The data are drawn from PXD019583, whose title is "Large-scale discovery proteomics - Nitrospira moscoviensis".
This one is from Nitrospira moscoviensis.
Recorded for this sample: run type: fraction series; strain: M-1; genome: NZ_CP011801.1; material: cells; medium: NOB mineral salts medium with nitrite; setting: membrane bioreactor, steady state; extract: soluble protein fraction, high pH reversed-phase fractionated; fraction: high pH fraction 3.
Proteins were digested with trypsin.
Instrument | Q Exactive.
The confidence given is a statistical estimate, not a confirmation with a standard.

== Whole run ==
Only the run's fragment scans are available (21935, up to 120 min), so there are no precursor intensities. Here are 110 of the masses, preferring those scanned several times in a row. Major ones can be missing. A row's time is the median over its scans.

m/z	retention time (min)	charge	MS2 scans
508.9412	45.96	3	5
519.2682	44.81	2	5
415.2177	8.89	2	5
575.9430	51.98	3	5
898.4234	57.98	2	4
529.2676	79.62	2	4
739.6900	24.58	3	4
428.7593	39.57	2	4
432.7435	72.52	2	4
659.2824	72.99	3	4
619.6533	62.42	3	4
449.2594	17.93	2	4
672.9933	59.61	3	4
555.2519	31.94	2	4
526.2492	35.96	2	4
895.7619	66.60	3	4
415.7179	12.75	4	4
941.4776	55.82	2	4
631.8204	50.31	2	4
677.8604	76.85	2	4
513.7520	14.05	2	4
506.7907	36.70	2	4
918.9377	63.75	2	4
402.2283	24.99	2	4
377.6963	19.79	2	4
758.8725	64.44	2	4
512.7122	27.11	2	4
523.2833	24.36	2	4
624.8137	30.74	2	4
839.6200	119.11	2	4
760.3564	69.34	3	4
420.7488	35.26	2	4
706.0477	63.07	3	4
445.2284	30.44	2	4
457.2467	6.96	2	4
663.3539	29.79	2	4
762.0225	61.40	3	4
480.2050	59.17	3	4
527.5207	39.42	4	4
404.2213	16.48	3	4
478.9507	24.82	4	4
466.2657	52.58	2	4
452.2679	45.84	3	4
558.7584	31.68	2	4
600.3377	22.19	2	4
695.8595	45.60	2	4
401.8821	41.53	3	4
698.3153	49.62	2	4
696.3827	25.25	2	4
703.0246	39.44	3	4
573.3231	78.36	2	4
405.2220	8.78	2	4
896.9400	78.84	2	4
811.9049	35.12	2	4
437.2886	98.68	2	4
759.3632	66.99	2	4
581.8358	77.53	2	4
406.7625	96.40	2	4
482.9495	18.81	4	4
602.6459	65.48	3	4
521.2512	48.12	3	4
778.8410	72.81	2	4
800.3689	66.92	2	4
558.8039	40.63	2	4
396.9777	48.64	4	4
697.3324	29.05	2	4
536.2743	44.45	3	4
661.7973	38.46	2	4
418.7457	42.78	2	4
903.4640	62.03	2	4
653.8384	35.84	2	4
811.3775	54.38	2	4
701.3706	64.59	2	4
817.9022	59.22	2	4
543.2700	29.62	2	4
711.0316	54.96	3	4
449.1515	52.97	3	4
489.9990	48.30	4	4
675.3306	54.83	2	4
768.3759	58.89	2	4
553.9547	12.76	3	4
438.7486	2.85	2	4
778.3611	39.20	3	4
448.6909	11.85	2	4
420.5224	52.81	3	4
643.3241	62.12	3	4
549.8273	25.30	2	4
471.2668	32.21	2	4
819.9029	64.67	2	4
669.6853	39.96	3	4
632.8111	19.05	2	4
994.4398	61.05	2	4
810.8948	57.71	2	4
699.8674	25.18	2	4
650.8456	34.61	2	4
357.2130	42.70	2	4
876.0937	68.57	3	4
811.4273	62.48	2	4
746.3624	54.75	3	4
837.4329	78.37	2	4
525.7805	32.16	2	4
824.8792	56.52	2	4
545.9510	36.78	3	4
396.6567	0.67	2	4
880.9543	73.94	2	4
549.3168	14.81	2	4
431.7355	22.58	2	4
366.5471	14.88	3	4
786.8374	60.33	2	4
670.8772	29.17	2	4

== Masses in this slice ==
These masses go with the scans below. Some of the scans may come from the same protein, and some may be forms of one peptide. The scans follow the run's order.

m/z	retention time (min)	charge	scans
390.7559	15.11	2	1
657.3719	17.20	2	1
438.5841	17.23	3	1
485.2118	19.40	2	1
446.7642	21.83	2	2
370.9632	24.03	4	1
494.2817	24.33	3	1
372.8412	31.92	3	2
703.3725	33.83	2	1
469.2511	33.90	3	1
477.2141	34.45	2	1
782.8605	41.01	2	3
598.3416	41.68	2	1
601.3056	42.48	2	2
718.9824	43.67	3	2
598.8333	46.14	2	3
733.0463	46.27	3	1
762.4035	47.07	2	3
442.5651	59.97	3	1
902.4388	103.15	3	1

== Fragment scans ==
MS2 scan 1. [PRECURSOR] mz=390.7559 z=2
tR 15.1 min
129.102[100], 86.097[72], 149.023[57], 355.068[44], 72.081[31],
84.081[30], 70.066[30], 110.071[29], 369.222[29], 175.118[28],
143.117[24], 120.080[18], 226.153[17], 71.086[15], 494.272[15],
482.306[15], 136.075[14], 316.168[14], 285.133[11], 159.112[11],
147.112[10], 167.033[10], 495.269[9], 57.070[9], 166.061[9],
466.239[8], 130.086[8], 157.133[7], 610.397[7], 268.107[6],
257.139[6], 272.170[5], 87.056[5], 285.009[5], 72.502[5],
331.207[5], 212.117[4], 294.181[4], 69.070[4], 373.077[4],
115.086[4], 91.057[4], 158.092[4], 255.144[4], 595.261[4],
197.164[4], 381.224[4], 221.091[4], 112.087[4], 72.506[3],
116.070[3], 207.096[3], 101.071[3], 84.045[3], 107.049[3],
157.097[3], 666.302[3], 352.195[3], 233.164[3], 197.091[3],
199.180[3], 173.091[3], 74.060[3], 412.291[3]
Likeliest peptide: GIKLPPR
Reliability: 0.99
Other contenders: none in contention
Source protein: Pyruvate:ferredoxin oxidoreductase alpha subunit (forA, A0A0K2G835)
What each peak is: P immonium at 70.07, K-NH3 immonium at 84.08, L/I immonium at 86.10, R-NH3 immonium at 112.09, a2 at 143.12, y1-NH3 at 158.09, y1 at 175.12, y2-NH3 at 255.14, y2 at 272.17, y3-NH3 at 352.20, y3 at 369.22, b4 at 412.29, y4 at 482.31, y5 at 610.40

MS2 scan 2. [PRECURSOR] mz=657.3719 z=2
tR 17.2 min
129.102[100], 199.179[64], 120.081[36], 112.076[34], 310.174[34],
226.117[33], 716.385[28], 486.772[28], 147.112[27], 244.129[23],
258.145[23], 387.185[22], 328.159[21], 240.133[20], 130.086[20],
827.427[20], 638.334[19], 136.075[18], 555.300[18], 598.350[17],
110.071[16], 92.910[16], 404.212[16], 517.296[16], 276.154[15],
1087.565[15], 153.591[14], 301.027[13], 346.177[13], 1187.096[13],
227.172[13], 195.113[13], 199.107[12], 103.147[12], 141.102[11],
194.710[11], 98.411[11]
Likeliest peptide: LIDKQAQIQEK
Reliability: 0.99
Other contenders: none in contention
Source protein: Energy-dependent translational throttle protein EttA (yjjK, A0A0K2GK24)
What each peak is: y1-H2O at 129.10, y1-NH3 at 130.09, y1 at 147.11, a2 at 199.18, b2 at 227.17, y2-H2O at 258.15, y2 at 276.15, internal QAQ at 328.16, y3-NH3 at 387.19, y3 at 404.21, y8^2 at 486.77, y4 at 517.30, b5 at 598.35, y6 at 716.39, y7-NH3 at 827.43, y9 at 1087.57

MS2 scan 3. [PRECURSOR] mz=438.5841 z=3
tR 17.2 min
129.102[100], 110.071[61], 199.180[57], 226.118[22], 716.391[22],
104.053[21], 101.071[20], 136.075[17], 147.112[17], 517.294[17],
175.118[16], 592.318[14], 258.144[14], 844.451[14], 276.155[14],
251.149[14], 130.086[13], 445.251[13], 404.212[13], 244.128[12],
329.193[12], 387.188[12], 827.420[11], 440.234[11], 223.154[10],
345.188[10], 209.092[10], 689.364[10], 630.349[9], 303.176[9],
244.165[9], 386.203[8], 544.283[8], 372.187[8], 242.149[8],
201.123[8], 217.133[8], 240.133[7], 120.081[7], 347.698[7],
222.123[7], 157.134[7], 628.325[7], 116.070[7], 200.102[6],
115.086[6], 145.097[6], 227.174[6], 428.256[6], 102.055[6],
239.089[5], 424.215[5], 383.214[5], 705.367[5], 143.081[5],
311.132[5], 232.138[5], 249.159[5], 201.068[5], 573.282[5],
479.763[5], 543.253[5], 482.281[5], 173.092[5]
The same neutral mass as scan 2, at another charge and at about the same time. The peaks in common include that scan's b2, y1, y2, y3, y4 and y6.
Likeliest peptide: LIDKQAQIQEK
Reliability: 0.99
Other contenders: none in contention
Source protein: Energy-dependent translational throttle protein EttA (yjjK, A0A0K2GK24)
What each peak is: Q immonium at 101.07, E immonium at 102.06, y1-H2O at 129.10, y1-NH3 at 130.09, y1 at 147.11, a2 at 199.18, b2 at 227.17, y2-H2O at 258.14, y2 at 276.16, internal DKQ at 372.19, y3-H2O at 386.20, y3-NH3 at 387.19, y3 at 404.21, y4 at 517.29, y9^2 at 544.28, y10-NH3^2 at 592.32, y5-NH3 at 628.33, y6 at 716.39, y7-NH3 at 827.42, y7 at 844.45

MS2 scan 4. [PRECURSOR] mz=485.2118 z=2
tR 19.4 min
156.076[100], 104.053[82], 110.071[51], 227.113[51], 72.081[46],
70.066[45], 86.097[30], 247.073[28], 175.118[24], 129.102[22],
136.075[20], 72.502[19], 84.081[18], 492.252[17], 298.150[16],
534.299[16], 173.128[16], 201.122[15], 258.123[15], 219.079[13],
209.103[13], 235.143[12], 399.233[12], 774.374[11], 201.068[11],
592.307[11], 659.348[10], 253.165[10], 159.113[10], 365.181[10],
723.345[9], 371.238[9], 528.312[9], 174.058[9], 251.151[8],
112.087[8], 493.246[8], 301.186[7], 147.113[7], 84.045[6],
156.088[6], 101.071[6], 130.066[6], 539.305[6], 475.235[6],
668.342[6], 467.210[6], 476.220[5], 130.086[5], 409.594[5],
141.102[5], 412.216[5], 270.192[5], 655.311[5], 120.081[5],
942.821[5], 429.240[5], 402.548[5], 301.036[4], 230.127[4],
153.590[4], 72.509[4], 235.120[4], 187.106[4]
Likeliest peptide: MDMVQM[Oxidation]AK
Reliability: 0.99
Other contenders: none in contention
Source protein: 2-oxoacid:ferredoxin oxidoreductase, beta subunit (forB, A0A0K2G8D4)
What each peak is: V immonium at 72.08, Q-NH3 immonium at 84.05, K-NH3 immonium at 84.08, Q immonium at 101.07, M immonium at 104.05, y1-H2O at 129.10, y1-NH3 at 130.09, y1 at 147.11, y2-NH3 at 201.12, a2 at 219.08, b2 at 247.07, y3-CH4SO at 301.19, y3 at 365.18, y4-CH4SO at 429.24, y4-NH3 at 476.22, y4 at 493.25, y5-CH4SO at 528.31, y5 at 592.31, y6-CH4SO at 659.35, y6 at 723.35, y7-CH4SO at 774.37

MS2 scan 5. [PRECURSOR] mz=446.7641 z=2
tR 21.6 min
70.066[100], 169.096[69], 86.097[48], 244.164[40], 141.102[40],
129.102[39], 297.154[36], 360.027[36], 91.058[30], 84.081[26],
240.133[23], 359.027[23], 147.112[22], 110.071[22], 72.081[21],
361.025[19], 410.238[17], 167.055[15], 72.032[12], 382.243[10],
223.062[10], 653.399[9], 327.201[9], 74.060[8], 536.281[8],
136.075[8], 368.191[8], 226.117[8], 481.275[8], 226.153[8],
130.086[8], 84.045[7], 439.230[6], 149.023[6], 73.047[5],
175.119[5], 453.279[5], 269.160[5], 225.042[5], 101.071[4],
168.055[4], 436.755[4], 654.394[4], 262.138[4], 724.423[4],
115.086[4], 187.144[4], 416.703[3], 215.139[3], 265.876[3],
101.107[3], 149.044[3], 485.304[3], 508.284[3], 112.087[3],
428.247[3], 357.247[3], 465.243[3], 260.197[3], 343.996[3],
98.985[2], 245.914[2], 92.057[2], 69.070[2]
Likeliest peptide: PAAPAGAIPK
Reliability: 0.99
Other contenders: none in contention
Source protein: 2-oxoacid:ferredoxin oxidoreductase, beta subunit (forB, A0A0K2G8D4)
What each peak is: P immonium at 70.07, K-NH3 immonium at 84.08, L/I immonium at 86.10, K immonium at 101.11, y1-H2O at 129.10, y1-NH3 at 130.09, a2 at 141.10, y1 at 147.11, b2 at 169.10, internal PAG at 226.12, y2-H2O at 226.15, b3 at 240.13, y2 at 244.16, internal APAG at 297.15, y7^2 at 327.20, y3 at 357.25, internal PAGAI at 410.24, b6 at 465.24, y5 at 485.30, a7 at 508.28, b7 at 536.28, y7 at 653.40, y8 at 724.42

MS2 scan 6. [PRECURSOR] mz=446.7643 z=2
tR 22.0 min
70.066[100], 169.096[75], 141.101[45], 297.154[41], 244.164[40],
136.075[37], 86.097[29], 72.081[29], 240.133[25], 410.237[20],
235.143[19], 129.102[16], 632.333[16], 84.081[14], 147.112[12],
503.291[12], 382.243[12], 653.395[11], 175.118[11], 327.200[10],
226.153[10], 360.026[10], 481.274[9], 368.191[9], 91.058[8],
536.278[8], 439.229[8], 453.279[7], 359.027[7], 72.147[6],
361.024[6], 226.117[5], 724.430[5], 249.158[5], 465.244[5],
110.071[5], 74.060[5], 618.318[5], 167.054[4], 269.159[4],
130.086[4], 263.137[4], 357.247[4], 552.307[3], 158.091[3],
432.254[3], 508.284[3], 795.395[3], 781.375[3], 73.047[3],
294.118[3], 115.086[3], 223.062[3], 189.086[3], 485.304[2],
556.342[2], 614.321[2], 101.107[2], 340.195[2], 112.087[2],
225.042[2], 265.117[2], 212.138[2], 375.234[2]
Same precursor as scan 5 and at about the same time. Shared peaks include scan 5's b7, y1, y2, y3, y5, y7, y7^2 and y8.
Likeliest peptide: PAAPAGAIPK
Reliability: 0.99
Other contenders: none in contention
Source protein: 2-oxoacid:ferredoxin oxidoreductase, beta subunit (forB, A0A0K2G8D4)
What each peak is: P immonium at 70.07, K-NH3 immonium at 84.08, L/I immonium at 86.10, K immonium at 101.11, y1-H2O at 129.10, y1-NH3 at 130.09, a2 at 141.10, y1 at 147.11, b2 at 169.10, a3 at 212.14, internal PAG at 226.12, y2-H2O at 226.15, b3 at 240.13, y2 at 244.16, internal APAG at 297.15, y7^2 at 327.20, y3 at 357.25, internal PAGAI at 410.24, b6 at 465.24, y5 at 485.30, a7 at 508.28, b7 at 536.28, y6 at 556.34, y7 at 653.40, y8 at 724.43

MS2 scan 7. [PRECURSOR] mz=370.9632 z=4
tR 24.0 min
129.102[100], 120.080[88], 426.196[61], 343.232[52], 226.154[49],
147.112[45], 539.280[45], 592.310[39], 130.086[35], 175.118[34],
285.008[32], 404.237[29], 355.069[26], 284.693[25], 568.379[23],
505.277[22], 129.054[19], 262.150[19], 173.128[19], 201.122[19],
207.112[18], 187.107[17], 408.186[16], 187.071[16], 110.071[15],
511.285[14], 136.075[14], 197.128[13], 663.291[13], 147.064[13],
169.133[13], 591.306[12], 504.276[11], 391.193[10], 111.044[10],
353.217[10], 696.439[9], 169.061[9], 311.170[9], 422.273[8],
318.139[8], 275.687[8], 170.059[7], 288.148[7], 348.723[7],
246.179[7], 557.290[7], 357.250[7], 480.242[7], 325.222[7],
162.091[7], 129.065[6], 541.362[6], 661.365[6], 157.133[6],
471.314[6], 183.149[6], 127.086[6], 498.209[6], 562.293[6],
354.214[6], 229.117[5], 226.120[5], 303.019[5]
Likeliest peptide: EAKDLVEGAPKPVK
Reliability: 0.90
Other contenders: none in contention
Source protein: Multifunctional fusion protein (rplJL, A0A0K2G9H7)
What each peak is: y1-H2O at 129.10, y1-NH3 at 130.09, y1 at 147.11, y2 at 246.18, y5^2 at 284.69, b3-H2O at 311.17, y3-H2O at 325.22, y3 at 343.23, y7^2 at 348.72, internal GAPK at 354.21, y8-H2O^2 at 404.24, internal PKPV at 422.27, b4-H2O at 426.20, b5-H2O at 539.28, b5 at 557.29, y5 at 568.38, y7 at 696.44

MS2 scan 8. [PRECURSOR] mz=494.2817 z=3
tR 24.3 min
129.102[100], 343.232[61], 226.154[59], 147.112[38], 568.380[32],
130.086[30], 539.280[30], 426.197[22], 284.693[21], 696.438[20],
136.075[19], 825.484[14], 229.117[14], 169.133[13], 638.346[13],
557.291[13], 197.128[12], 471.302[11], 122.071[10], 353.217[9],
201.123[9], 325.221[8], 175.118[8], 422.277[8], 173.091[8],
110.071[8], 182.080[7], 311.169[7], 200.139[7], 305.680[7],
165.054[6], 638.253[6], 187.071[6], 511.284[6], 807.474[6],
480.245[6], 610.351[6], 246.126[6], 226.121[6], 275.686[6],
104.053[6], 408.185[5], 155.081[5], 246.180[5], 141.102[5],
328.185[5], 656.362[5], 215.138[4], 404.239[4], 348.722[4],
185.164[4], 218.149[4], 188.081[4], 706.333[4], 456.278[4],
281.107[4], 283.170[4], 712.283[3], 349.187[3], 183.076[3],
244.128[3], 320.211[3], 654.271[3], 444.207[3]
The same neutral mass as scan 7, in a different charge state and at about the same time. The peaks in common include that scan's b5, y1, y2, y3, y5, y5^2, y7 and y7^2.
Likeliest peptide: EAKDLVEGAPKPVK
Reliability: 0.99
Other contenders: none in contention
Source protein: Multifunctional fusion protein (rplJL, A0A0K2G9H7)
What each peak is: y1-H2O at 129.10, y1-NH3 at 130.09, y1 at 147.11, internal PV-CO at 169.13, a2 at 173.09, b2-H2O at 183.08, internal EG at 187.07, internal PV at 197.13, internal AK at 200.14, internal DL-CO at 201.12, internal PK at 226.15, internal DL at 229.12, internal KD at 244.13, y2 at 246.18, y5^2 at 284.69, b3-H2O at 311.17, y6^2 at 320.21, y3-H2O at 325.22, internal DLV at 328.19, y3 at 343.23, y7^2 at 348.72, y8-H2O^2 at 404.24, internal PKPV at 422.28, b4-H2O at 426.20, b4 at 444.21, internal KDLV at 456.28, b5-H2O at 539.28, b5 at 557.29, y5 at 568.38, b6-H2O at 638.35, b6 at 656.36, y7 at 696.44, y8-H2O at 807.47, y8 at 825.48

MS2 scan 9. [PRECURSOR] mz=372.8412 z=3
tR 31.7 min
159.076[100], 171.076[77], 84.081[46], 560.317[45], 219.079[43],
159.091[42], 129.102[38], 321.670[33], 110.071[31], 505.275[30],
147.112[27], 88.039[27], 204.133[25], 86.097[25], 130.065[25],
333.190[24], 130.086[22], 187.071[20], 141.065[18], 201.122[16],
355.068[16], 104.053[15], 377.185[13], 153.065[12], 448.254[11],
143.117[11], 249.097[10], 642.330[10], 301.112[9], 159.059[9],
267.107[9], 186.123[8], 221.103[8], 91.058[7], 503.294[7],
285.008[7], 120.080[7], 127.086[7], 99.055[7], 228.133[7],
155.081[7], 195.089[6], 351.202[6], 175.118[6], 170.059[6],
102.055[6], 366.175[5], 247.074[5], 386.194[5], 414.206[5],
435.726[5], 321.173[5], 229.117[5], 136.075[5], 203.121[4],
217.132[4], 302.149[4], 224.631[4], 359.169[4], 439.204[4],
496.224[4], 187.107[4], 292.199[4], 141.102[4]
Likeliest peptide: DMVEHGPFGK
Reliability: 0.99
Other contenders: none in contention
Source protein: 2-oxoacid:ferredoxin oxidoreductase, beta subunit (forB, A0A0K2G8D4)
What each peak is: K-NH3 immonium at 84.08, a1 at 88.04, E immonium at 102.06, M immonium at 104.05, H immonium at 110.07, F immonium at 120.08, y1-H2O at 129.10, y1-NH3 at 130.09, y1 at 147.11, y2-H2O at 186.12, y2-NH3 at 187.11, y2 at 204.13, a2 at 219.08, y4^2 at 224.63, b2 at 247.07, internal GPF at 302.15, y6^2 at 321.67, y3-H2O at 333.19, y3 at 351.20, internal GPFG at 359.17, internal VEH at 366.18, y7-H2O^2 at 377.19, y7^2 at 386.19, y8^2 at 435.73, internal HGPF at 439.20, y4 at 448.25, y5 at 505.28, y6 at 642.33

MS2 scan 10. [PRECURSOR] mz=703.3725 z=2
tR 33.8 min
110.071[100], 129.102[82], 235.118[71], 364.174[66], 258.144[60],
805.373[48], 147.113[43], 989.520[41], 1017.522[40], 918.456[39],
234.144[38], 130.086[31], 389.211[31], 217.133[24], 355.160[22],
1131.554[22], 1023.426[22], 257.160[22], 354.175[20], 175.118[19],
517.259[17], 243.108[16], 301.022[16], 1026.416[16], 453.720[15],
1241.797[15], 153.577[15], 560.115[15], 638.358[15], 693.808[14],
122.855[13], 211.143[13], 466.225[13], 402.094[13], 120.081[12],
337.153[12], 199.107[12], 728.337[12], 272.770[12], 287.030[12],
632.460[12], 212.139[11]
Likeliest peptide: LNRYEELVNQK
Reliability: 0.90
Other contenders: none in contention
Source protein: Energy-dependent translational throttle protein EttA (yjjK, A0A0K2GK24)
What each peak is: y1-H2O at 129.10, y1-NH3 at 130.09, y1 at 147.11, y2-H2O at 257.16, y2-NH3 at 258.14, y3 at 389.21, b6 at 805.37, b7 at 918.46, b8 at 1017.52

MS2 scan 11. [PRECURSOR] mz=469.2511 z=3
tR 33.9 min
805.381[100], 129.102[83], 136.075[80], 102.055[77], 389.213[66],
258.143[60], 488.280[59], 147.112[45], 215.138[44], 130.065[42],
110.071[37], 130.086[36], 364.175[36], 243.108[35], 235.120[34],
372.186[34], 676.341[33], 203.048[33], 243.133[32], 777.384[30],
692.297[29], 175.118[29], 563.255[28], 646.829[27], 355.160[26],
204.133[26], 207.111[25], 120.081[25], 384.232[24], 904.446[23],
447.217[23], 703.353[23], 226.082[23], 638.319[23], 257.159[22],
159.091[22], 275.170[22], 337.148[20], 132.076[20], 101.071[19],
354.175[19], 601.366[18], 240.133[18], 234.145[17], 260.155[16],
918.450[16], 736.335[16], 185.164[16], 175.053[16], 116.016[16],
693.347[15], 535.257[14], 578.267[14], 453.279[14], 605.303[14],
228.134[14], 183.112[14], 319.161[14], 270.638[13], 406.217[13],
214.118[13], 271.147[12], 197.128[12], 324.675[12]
Same neutral mass as scan 10, in a different charge state and at about the same time. Recurring here: that scan's b6, y1 and y3.
Likeliest peptide: LNRYEELVNQK
Reliability: 0.99
Other contenders: none in contention
Source protein: Energy-dependent translational throttle protein EttA (yjjK, A0A0K2GK24)
What each peak is: Q immonium at 101.07, E immonium at 102.06, y1-H2O at 129.10, y1-NH3 at 130.09, Y immonium at 136.08, y1 at 147.11, b2 at 228.13, y2-H2O at 257.16, y2-NH3 at 258.14, y2 at 275.17, y3-NH3 at 372.19, b3 at 384.23, y3 at 389.21, y4 at 488.28, internal NRYE at 563.26, y5 at 601.37, y10-NH3^2 at 638.32, y10^2 at 646.83, b5 at 676.34, a6 at 777.38, b6 at 805.38

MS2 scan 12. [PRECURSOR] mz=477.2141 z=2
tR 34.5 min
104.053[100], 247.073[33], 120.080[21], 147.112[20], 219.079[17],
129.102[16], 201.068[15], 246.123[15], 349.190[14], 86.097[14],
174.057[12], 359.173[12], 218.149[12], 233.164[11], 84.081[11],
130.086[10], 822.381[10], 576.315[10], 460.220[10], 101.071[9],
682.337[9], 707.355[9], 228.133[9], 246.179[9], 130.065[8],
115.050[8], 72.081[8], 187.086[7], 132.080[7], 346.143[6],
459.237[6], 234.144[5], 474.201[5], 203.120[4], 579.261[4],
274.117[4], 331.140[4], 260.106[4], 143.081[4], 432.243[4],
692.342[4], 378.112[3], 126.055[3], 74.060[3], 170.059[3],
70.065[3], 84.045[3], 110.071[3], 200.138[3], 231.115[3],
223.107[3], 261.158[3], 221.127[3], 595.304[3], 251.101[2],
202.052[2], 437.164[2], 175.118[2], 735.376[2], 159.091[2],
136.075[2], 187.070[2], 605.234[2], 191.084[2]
Relative to scan 4, this peptide measures about 16.00 Da lighter. Recurring here: that scan's b2 and y1. Moved by the same mass: scan 4's y3 to 349.19, y5 to 576.32, y6 to 707.36.
Likeliest peptide: MDMVQMAK
Reliability: 0.99
Other contenders: none in contention
Source protein: 2-oxoacid:ferredoxin oxidoreductase, beta subunit (forB, A0A0K2G8D4)
What each peak is: V immonium at 72.08, Q-NH3 immonium at 84.05, K-NH3 immonium at 84.08, Q immonium at 101.07, M immonium at 104.05, y1-H2O at 129.10, y1-NH3 at 130.09, y1 at 147.11, y2-H2O at 200.14, internal MV-CO at 203.12, y2 at 218.15, a2 at 219.08, internal VQ at 228.13, internal MV at 231.12, b2 at 247.07, internal QM at 260.11, internal QMA at 331.14, internal DMV at 346.14, y3 at 349.19, internal MVQ at 359.17, b3 at 378.11, y4-H2O at 459.24, y4-NH3 at 460.22, internal DMVQ at 474.20, y5 at 576.32, b5 at 605.23, y6 at 707.36, y7 at 822.38

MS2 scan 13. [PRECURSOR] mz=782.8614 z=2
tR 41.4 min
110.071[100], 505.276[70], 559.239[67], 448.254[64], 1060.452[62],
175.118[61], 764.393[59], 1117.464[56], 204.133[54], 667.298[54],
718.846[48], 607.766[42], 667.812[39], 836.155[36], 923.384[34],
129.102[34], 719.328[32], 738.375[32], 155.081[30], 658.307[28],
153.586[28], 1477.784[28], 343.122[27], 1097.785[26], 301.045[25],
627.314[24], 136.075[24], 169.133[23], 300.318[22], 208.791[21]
Compared with scan 9, this peptide measures about 448.21 Da heavier. Recurring here: scan 9's y2, y4 and y5.
Likeliest peptide: EYRDMVEHGPFGK
Reliability: 0.90
Other contenders: none in contention
Source protein: 2-oxoacid:ferredoxin oxidoreductase, beta subunit (forB, A0A0K2G8D4)
What each peak is: H immonium at 110.07, y1-H2O at 129.10, Y immonium at 136.08, internal GP at 155.08, y2 at 204.13, y4 at 448.25, y5 at 505.28, b9^2 at 559.24, b10^2 at 607.77, b7 at 923.38, b8 at 1060.45, b9 at 1117.46

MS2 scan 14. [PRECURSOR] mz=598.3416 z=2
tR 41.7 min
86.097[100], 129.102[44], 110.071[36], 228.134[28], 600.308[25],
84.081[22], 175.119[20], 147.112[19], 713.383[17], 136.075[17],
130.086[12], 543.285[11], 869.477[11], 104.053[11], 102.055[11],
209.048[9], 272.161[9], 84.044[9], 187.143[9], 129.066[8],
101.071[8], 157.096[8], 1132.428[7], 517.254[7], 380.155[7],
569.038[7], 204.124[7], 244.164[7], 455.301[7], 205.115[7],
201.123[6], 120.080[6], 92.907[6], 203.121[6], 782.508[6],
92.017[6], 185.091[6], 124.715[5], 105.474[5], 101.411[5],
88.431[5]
Likeliest peptide: GGIVGVIGPNGAGK
Reliability: 0.90
Other contenders: none in contention
Source protein: Energy-dependent translational throttle protein EttA (yjjK, A0A0K2GK24)
What each peak is: K-NH3 immonium at 84.08, L/I immonium at 86.10, y1-H2O at 129.10, y1-NH3 at 130.09, y1 at 147.11, b3 at 228.13, y6 at 543.29, y7 at 600.31, y8 at 713.38, y10 at 869.48

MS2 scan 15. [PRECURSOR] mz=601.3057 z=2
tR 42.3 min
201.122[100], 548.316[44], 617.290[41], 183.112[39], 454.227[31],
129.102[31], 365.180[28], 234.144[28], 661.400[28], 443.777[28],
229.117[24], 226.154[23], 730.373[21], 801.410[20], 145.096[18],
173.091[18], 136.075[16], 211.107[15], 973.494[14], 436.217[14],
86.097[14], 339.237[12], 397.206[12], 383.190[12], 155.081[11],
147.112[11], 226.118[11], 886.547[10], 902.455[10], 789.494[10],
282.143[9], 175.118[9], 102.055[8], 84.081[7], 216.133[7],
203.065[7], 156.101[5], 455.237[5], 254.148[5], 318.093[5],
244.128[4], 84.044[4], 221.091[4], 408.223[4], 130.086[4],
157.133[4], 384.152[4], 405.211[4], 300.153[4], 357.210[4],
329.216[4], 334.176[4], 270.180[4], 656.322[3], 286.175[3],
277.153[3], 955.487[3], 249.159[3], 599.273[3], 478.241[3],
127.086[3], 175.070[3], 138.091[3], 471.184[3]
Likeliest peptide: EVATAIYGYSK
Reliability: 0.99
Other contenders: none in contention
Source protein: Pyruvate:ferredoxin oxidoreductase alpha subunit (forA, A0A0K2G835)
What each peak is: E-H2O immonium at 84.04, K-NH3 immonium at 84.08, L/I immonium at 86.10, a1 at 102.06, y1-H2O at 129.10, y1-NH3 at 130.09, Y immonium at 136.08, internal AT-CO at 145.10, y1 at 147.11, internal AT-H2O at 155.08, internal AT at 173.09, a2 at 201.12, b2-H2O at 211.11, y2-H2O at 216.13, internal YG at 221.09, internal ATA-H2O at 226.12, b2 at 229.12, y2 at 234.14, internal ATA at 244.13, internal IY-CO at 249.16, internal IY at 277.15, b3-H2O at 282.14, internal TAI at 286.18, b3 at 300.15, internal IYG at 334.18, internal ATAI at 357.21, b4-H2O at 383.19, internal YGY at 384.15, y3 at 397.21, internal AIYG at 405.21, y4-H2O at 436.22, y4 at 454.23, internal YGYS at 471.18, y9-H2O^2 at 478.24, y5 at 617.29, y6 at 730.37, y7 at 801.41, y8 at 902.46, y9-H2O at 955.49, y9 at 973.49

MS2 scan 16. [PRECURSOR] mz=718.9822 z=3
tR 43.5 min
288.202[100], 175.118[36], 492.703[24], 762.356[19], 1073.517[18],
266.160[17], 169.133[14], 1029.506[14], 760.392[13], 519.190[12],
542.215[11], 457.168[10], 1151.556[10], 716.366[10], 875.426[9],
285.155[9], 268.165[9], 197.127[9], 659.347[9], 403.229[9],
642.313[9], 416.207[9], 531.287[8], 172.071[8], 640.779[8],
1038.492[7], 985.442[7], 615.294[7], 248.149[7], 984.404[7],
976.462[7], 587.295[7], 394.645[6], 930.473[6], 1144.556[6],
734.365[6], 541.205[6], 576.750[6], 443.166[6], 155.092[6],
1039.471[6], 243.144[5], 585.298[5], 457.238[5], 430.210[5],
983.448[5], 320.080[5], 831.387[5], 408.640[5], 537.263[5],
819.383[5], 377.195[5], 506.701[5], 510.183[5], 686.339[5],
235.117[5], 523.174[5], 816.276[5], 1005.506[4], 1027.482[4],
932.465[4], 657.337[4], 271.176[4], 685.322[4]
Likeliest peptide: no confident match

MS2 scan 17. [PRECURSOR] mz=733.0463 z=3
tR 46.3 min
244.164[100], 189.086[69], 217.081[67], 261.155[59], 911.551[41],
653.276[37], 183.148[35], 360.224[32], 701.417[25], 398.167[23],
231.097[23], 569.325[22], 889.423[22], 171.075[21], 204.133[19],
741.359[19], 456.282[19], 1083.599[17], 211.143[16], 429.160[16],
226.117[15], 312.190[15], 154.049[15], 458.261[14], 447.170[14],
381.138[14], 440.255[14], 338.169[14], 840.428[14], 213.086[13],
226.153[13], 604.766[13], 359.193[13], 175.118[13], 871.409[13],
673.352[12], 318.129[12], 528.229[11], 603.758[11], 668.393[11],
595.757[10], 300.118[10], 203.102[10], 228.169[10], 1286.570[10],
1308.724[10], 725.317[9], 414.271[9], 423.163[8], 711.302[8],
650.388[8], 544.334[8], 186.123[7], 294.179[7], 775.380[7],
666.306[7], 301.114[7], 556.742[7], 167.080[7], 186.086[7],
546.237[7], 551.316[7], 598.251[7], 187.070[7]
Likeliest peptide: SETEVKTNPQGDPITSVAVPK
Reliability: 0.99
Other contenders: none in contention
Source protein: Pyruvate:ferredoxin oxidoreductase alpha subunit (forA, A0A0K2G835)
What each peak is: internal PI-CO at 183.15, internal QG at 186.09, a2 at 189.09, internal ET-CO at 203.10, internal PI at 211.14, internal DP at 213.09, b2 at 217.08, internal PQ at 226.12, y2-H2O at 226.15, internal VK at 228.17, internal ET at 231.10, y2 at 244.16, internal PIT-H2O at 294.18, b3-H2O at 300.12, internal QGD at 301.11, internal PIT at 312.19, b3 at 318.13, internal TSVA at 359.19, internal PQGD at 398.17, y4 at 414.27, b4-H2O at 429.16, b4 at 447.17, y9^2 at 456.28, internal TEVK at 458.26, b5-H2O at 528.23, b5 at 546.24, internal PITSVA at 569.33, y7 at 701.42, b7 at 775.38, b8-H2O at 871.41, b8 at 889.42, y9 at 911.55, y11 at 1083.60, b12 at 1286.57

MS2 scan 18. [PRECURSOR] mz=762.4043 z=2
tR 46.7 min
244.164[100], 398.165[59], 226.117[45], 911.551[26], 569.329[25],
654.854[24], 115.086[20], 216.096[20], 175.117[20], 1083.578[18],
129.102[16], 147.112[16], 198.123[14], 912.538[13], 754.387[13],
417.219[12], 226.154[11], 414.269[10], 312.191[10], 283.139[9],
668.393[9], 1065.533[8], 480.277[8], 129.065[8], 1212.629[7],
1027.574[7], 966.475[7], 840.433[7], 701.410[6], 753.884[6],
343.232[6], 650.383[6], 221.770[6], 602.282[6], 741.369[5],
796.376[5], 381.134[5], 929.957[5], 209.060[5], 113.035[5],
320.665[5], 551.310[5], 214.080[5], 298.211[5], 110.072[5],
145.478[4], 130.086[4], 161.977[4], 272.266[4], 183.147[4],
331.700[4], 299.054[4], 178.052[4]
Compared with scan 17, this peptide measures about 673.32 Da lighter. Shared peaks include that scan's y2, y4, y7 and y9. Shifted by that mass: scan 17's b8 to 216.10 (b2 here).
Likeliest peptide: TNPQGDPITSVAVPK
Reliability: 0.99
Other contenders: none in contention
Source protein: Pyruvate:ferredoxin oxidoreductase alpha subunit (forA, A0A0K2G835)
What each peak is: y1-H2O at 129.10, y1-NH3 at 130.09, y1 at 147.11, b2 at 216.10, y2-H2O at 226.15, y2 at 244.16, internal PQG at 283.14, internal PIT at 312.19, y3 at 343.23, internal PQGD at 398.17, y4 at 414.27, internal PITSVA at 569.33, y13^2 at 654.85, y7 at 701.41, p-NH3^2 at 753.88, y9 at 911.55

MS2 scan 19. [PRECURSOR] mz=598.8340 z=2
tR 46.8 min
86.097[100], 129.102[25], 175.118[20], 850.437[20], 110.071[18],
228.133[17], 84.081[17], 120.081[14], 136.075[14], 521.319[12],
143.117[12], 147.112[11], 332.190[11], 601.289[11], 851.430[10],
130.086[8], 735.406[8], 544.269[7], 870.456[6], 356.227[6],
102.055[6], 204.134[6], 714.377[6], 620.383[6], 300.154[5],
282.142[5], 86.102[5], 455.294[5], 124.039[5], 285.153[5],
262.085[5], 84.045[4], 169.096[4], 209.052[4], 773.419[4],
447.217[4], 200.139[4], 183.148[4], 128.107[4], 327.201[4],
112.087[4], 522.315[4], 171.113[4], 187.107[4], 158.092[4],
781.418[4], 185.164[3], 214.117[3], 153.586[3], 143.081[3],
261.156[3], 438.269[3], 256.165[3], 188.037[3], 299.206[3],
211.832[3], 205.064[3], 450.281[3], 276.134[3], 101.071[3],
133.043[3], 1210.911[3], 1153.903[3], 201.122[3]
Against scan 14, the neutral mass is about 0.98 Da heavier. The peaks in common include scan 14's b3 and y1. Moved by the same mass: that scan's y6 to 544.27, y7 to 601.29, y8 to 714.38, y10 to 870.46.
Likeliest peptide: GGIVGVIGPN[Deamidated]GAGK
Reliability: 0.99
Other contenders: none in contention
Source protein: Energy-dependent translational throttle protein EttA (yjjK, A0A0K2GK24)
What each peak is: K-NH3 immonium at 84.08, L/I immonium at 86.10, y1-H2O at 129.10, y1-NH3 at 130.09, y1 at 147.11, y2-NH3 at 187.11, a3 at 200.14, y2 at 204.13, b3 at 228.13, internal VGV at 256.17, a4 at 299.21, b4 at 327.20, y4 at 332.19, y5 at 447.22, y6 at 544.27, y7 at 601.29, y8 at 714.38, y10 at 870.46

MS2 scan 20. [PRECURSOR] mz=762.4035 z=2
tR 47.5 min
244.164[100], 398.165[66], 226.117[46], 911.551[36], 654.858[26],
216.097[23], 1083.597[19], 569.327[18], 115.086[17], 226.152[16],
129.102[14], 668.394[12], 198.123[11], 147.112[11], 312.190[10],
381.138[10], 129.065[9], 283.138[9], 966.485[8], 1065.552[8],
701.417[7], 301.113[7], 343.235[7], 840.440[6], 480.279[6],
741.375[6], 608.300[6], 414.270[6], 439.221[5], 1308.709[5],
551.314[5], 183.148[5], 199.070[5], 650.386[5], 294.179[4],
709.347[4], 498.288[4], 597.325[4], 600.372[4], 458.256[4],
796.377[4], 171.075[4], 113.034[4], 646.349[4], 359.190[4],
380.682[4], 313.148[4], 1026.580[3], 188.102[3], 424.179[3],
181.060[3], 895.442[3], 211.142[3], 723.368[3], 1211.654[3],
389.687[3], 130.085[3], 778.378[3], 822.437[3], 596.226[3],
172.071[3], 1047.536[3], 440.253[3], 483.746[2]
Same precursor as scan 18. The peaks in common include scan 18's b2, y1, y2, y3, y4, y7, y9 and y13^2.
Likeliest peptide: TNPQGDPITSVAVPK
Reliability: 0.99
Other contenders: none in contention
Source protein: Pyruvate:ferredoxin oxidoreductase alpha subunit (forA, A0A0K2G835)
What each peak is: y1-H2O at 129.10, y1-NH3 at 130.09, y1 at 147.11, internal PI-CO at 183.15, a2 at 188.10, internal PQ-CO at 198.12, b2-NH3 at 199.07, internal PI at 211.14, b2 at 216.10, internal PQ at 226.12, y2-H2O at 226.15, y2 at 244.16, internal PQG at 283.14, internal PIT-H2O at 294.18, internal QGD at 301.11, internal PIT at 312.19, b3 at 313.15, y3 at 343.24, internal TSVA at 359.19, internal PQGD at 398.17, y4 at 414.27, b4-NH3 at 424.18, internal PITSV at 498.29, internal PITSVA at 569.33, b6-NH3 at 596.23, y12-H2O^2 at 597.33, y6 at 600.37, internal PQGDPI at 608.30, y13-NH3^2 at 646.35, y13^2 at 654.86, y7 at 701.42, y9 at 911.55, y10 at 1026.58, y11 at 1083.60, y12 at 1211.65, y13 at 1308.71

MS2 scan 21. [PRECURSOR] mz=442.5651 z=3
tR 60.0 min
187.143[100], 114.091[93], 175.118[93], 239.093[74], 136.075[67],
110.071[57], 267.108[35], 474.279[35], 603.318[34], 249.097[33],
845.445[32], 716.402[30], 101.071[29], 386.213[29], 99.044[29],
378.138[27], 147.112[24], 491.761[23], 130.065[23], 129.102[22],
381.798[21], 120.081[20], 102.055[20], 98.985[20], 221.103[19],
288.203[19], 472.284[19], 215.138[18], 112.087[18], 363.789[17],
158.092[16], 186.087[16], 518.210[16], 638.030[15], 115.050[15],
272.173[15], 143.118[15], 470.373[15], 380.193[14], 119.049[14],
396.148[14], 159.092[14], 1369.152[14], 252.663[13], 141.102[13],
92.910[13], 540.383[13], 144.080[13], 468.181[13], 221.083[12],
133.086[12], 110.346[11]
Likeliest peptide: TLEHELEWIR
Reliability: 0.99
Other contenders: none in contention
Source protein: Energy-dependent translational throttle protein EttA (yjjK, A0A0K2GK24)
What each peak is: E immonium at 102.06, H immonium at 110.07, R-NH3 immonium at 112.09, y1-NH3 at 158.09, W immonium at 159.09, y1 at 175.12, a2 at 187.14, b2 at 215.14, y2 at 288.20, internal EHE-H2O at 378.14, internal LEH at 380.19, internal EHE at 396.15, y3 at 474.28, y7^2 at 491.76, y4 at 603.32, y5 at 716.40, y6 at 845.45

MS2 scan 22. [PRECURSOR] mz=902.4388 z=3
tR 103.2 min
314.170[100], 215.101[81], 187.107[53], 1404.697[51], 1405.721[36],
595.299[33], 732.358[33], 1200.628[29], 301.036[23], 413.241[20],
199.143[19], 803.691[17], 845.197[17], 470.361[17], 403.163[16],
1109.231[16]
Likeliest peptide: DVVVMAGDGGTADIGFQQVLHSWFR
Reliability: 0.90
Other contenders: none in contention
Source protein: 2-oxoacid:ferredoxin oxidoreductase, beta subunit (forB, A0A0K2G8D4)
What each peak is: a2 at 187.11, internal VV at 199.14, b2 at 215.10, b3 at 314.17, b4 at 413.24, y4 at 595.30, y5 at 732.36, y9 at 1200.63, y11 at 1404.70

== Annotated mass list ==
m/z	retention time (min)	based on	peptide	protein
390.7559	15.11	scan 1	GIKLPPR	forA
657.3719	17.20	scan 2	LIDKQAQIQEK	yjjK
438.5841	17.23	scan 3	LIDKQAQIQEK	yjjK
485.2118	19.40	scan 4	MDMVQM[Oxidation]AK	forB
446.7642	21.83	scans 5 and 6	PAAPAGAIPK	forB
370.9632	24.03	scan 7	EAKDLVEGAPKPVK	rplJL
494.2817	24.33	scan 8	EAKDLVEGAPKPVK	rplJL
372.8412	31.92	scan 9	DMVEHGPFGK	forB
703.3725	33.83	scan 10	LNRYEELVNQK	yjjK
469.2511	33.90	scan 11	LNRYEELVNQK	yjjK
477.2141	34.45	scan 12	MDMVQMAK	forB
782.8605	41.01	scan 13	EYRDMVEHGPFGK	forB
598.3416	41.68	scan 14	GGIVGVIGPNGAGK	yjjK
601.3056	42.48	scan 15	EVATAIYGYSK	forA
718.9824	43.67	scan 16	unlabelled	-
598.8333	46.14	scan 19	GGIVGVIGPN[Deamidated]GAGK	yjjK
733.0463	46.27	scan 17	SETEVKTNPQGDPITSVAVPK	forA
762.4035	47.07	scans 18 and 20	TNPQGDPITSVAVPK	forA
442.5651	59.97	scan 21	TLEHELEWIR	yjjK
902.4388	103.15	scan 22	DVVVMAGDGGTADIGFQQVLHSWFR	forB

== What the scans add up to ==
- Scans 1, 15, 17, 18 and 20: 4 peptides of Pyruvate:ferredoxin oxidoreductase alpha subunit (forA, A0A0K2G835). These scans cover residues 2-22, 232-238 and 376-386 of its 444 residues.
- Scans 2, 3, 10, 11, 14, 19 and 21: 4 peptides of Energy-dependent translational throttle protein EttA (yjjK, A0A0K2GK24). These scans cover residues 126-136, 273-282, 296-306 and 354-367 of its 560 residues.
- Scans 4, 5, 6, 9, 12, 13 and 22: 5 peptides of 2-oxoacid:ferredoxin oxidoreductase, beta subunit (forB, A0A0K2G8D4). These scans cover residues 19-31, 122-146, 189-196 and 289-298 of its 299 residues.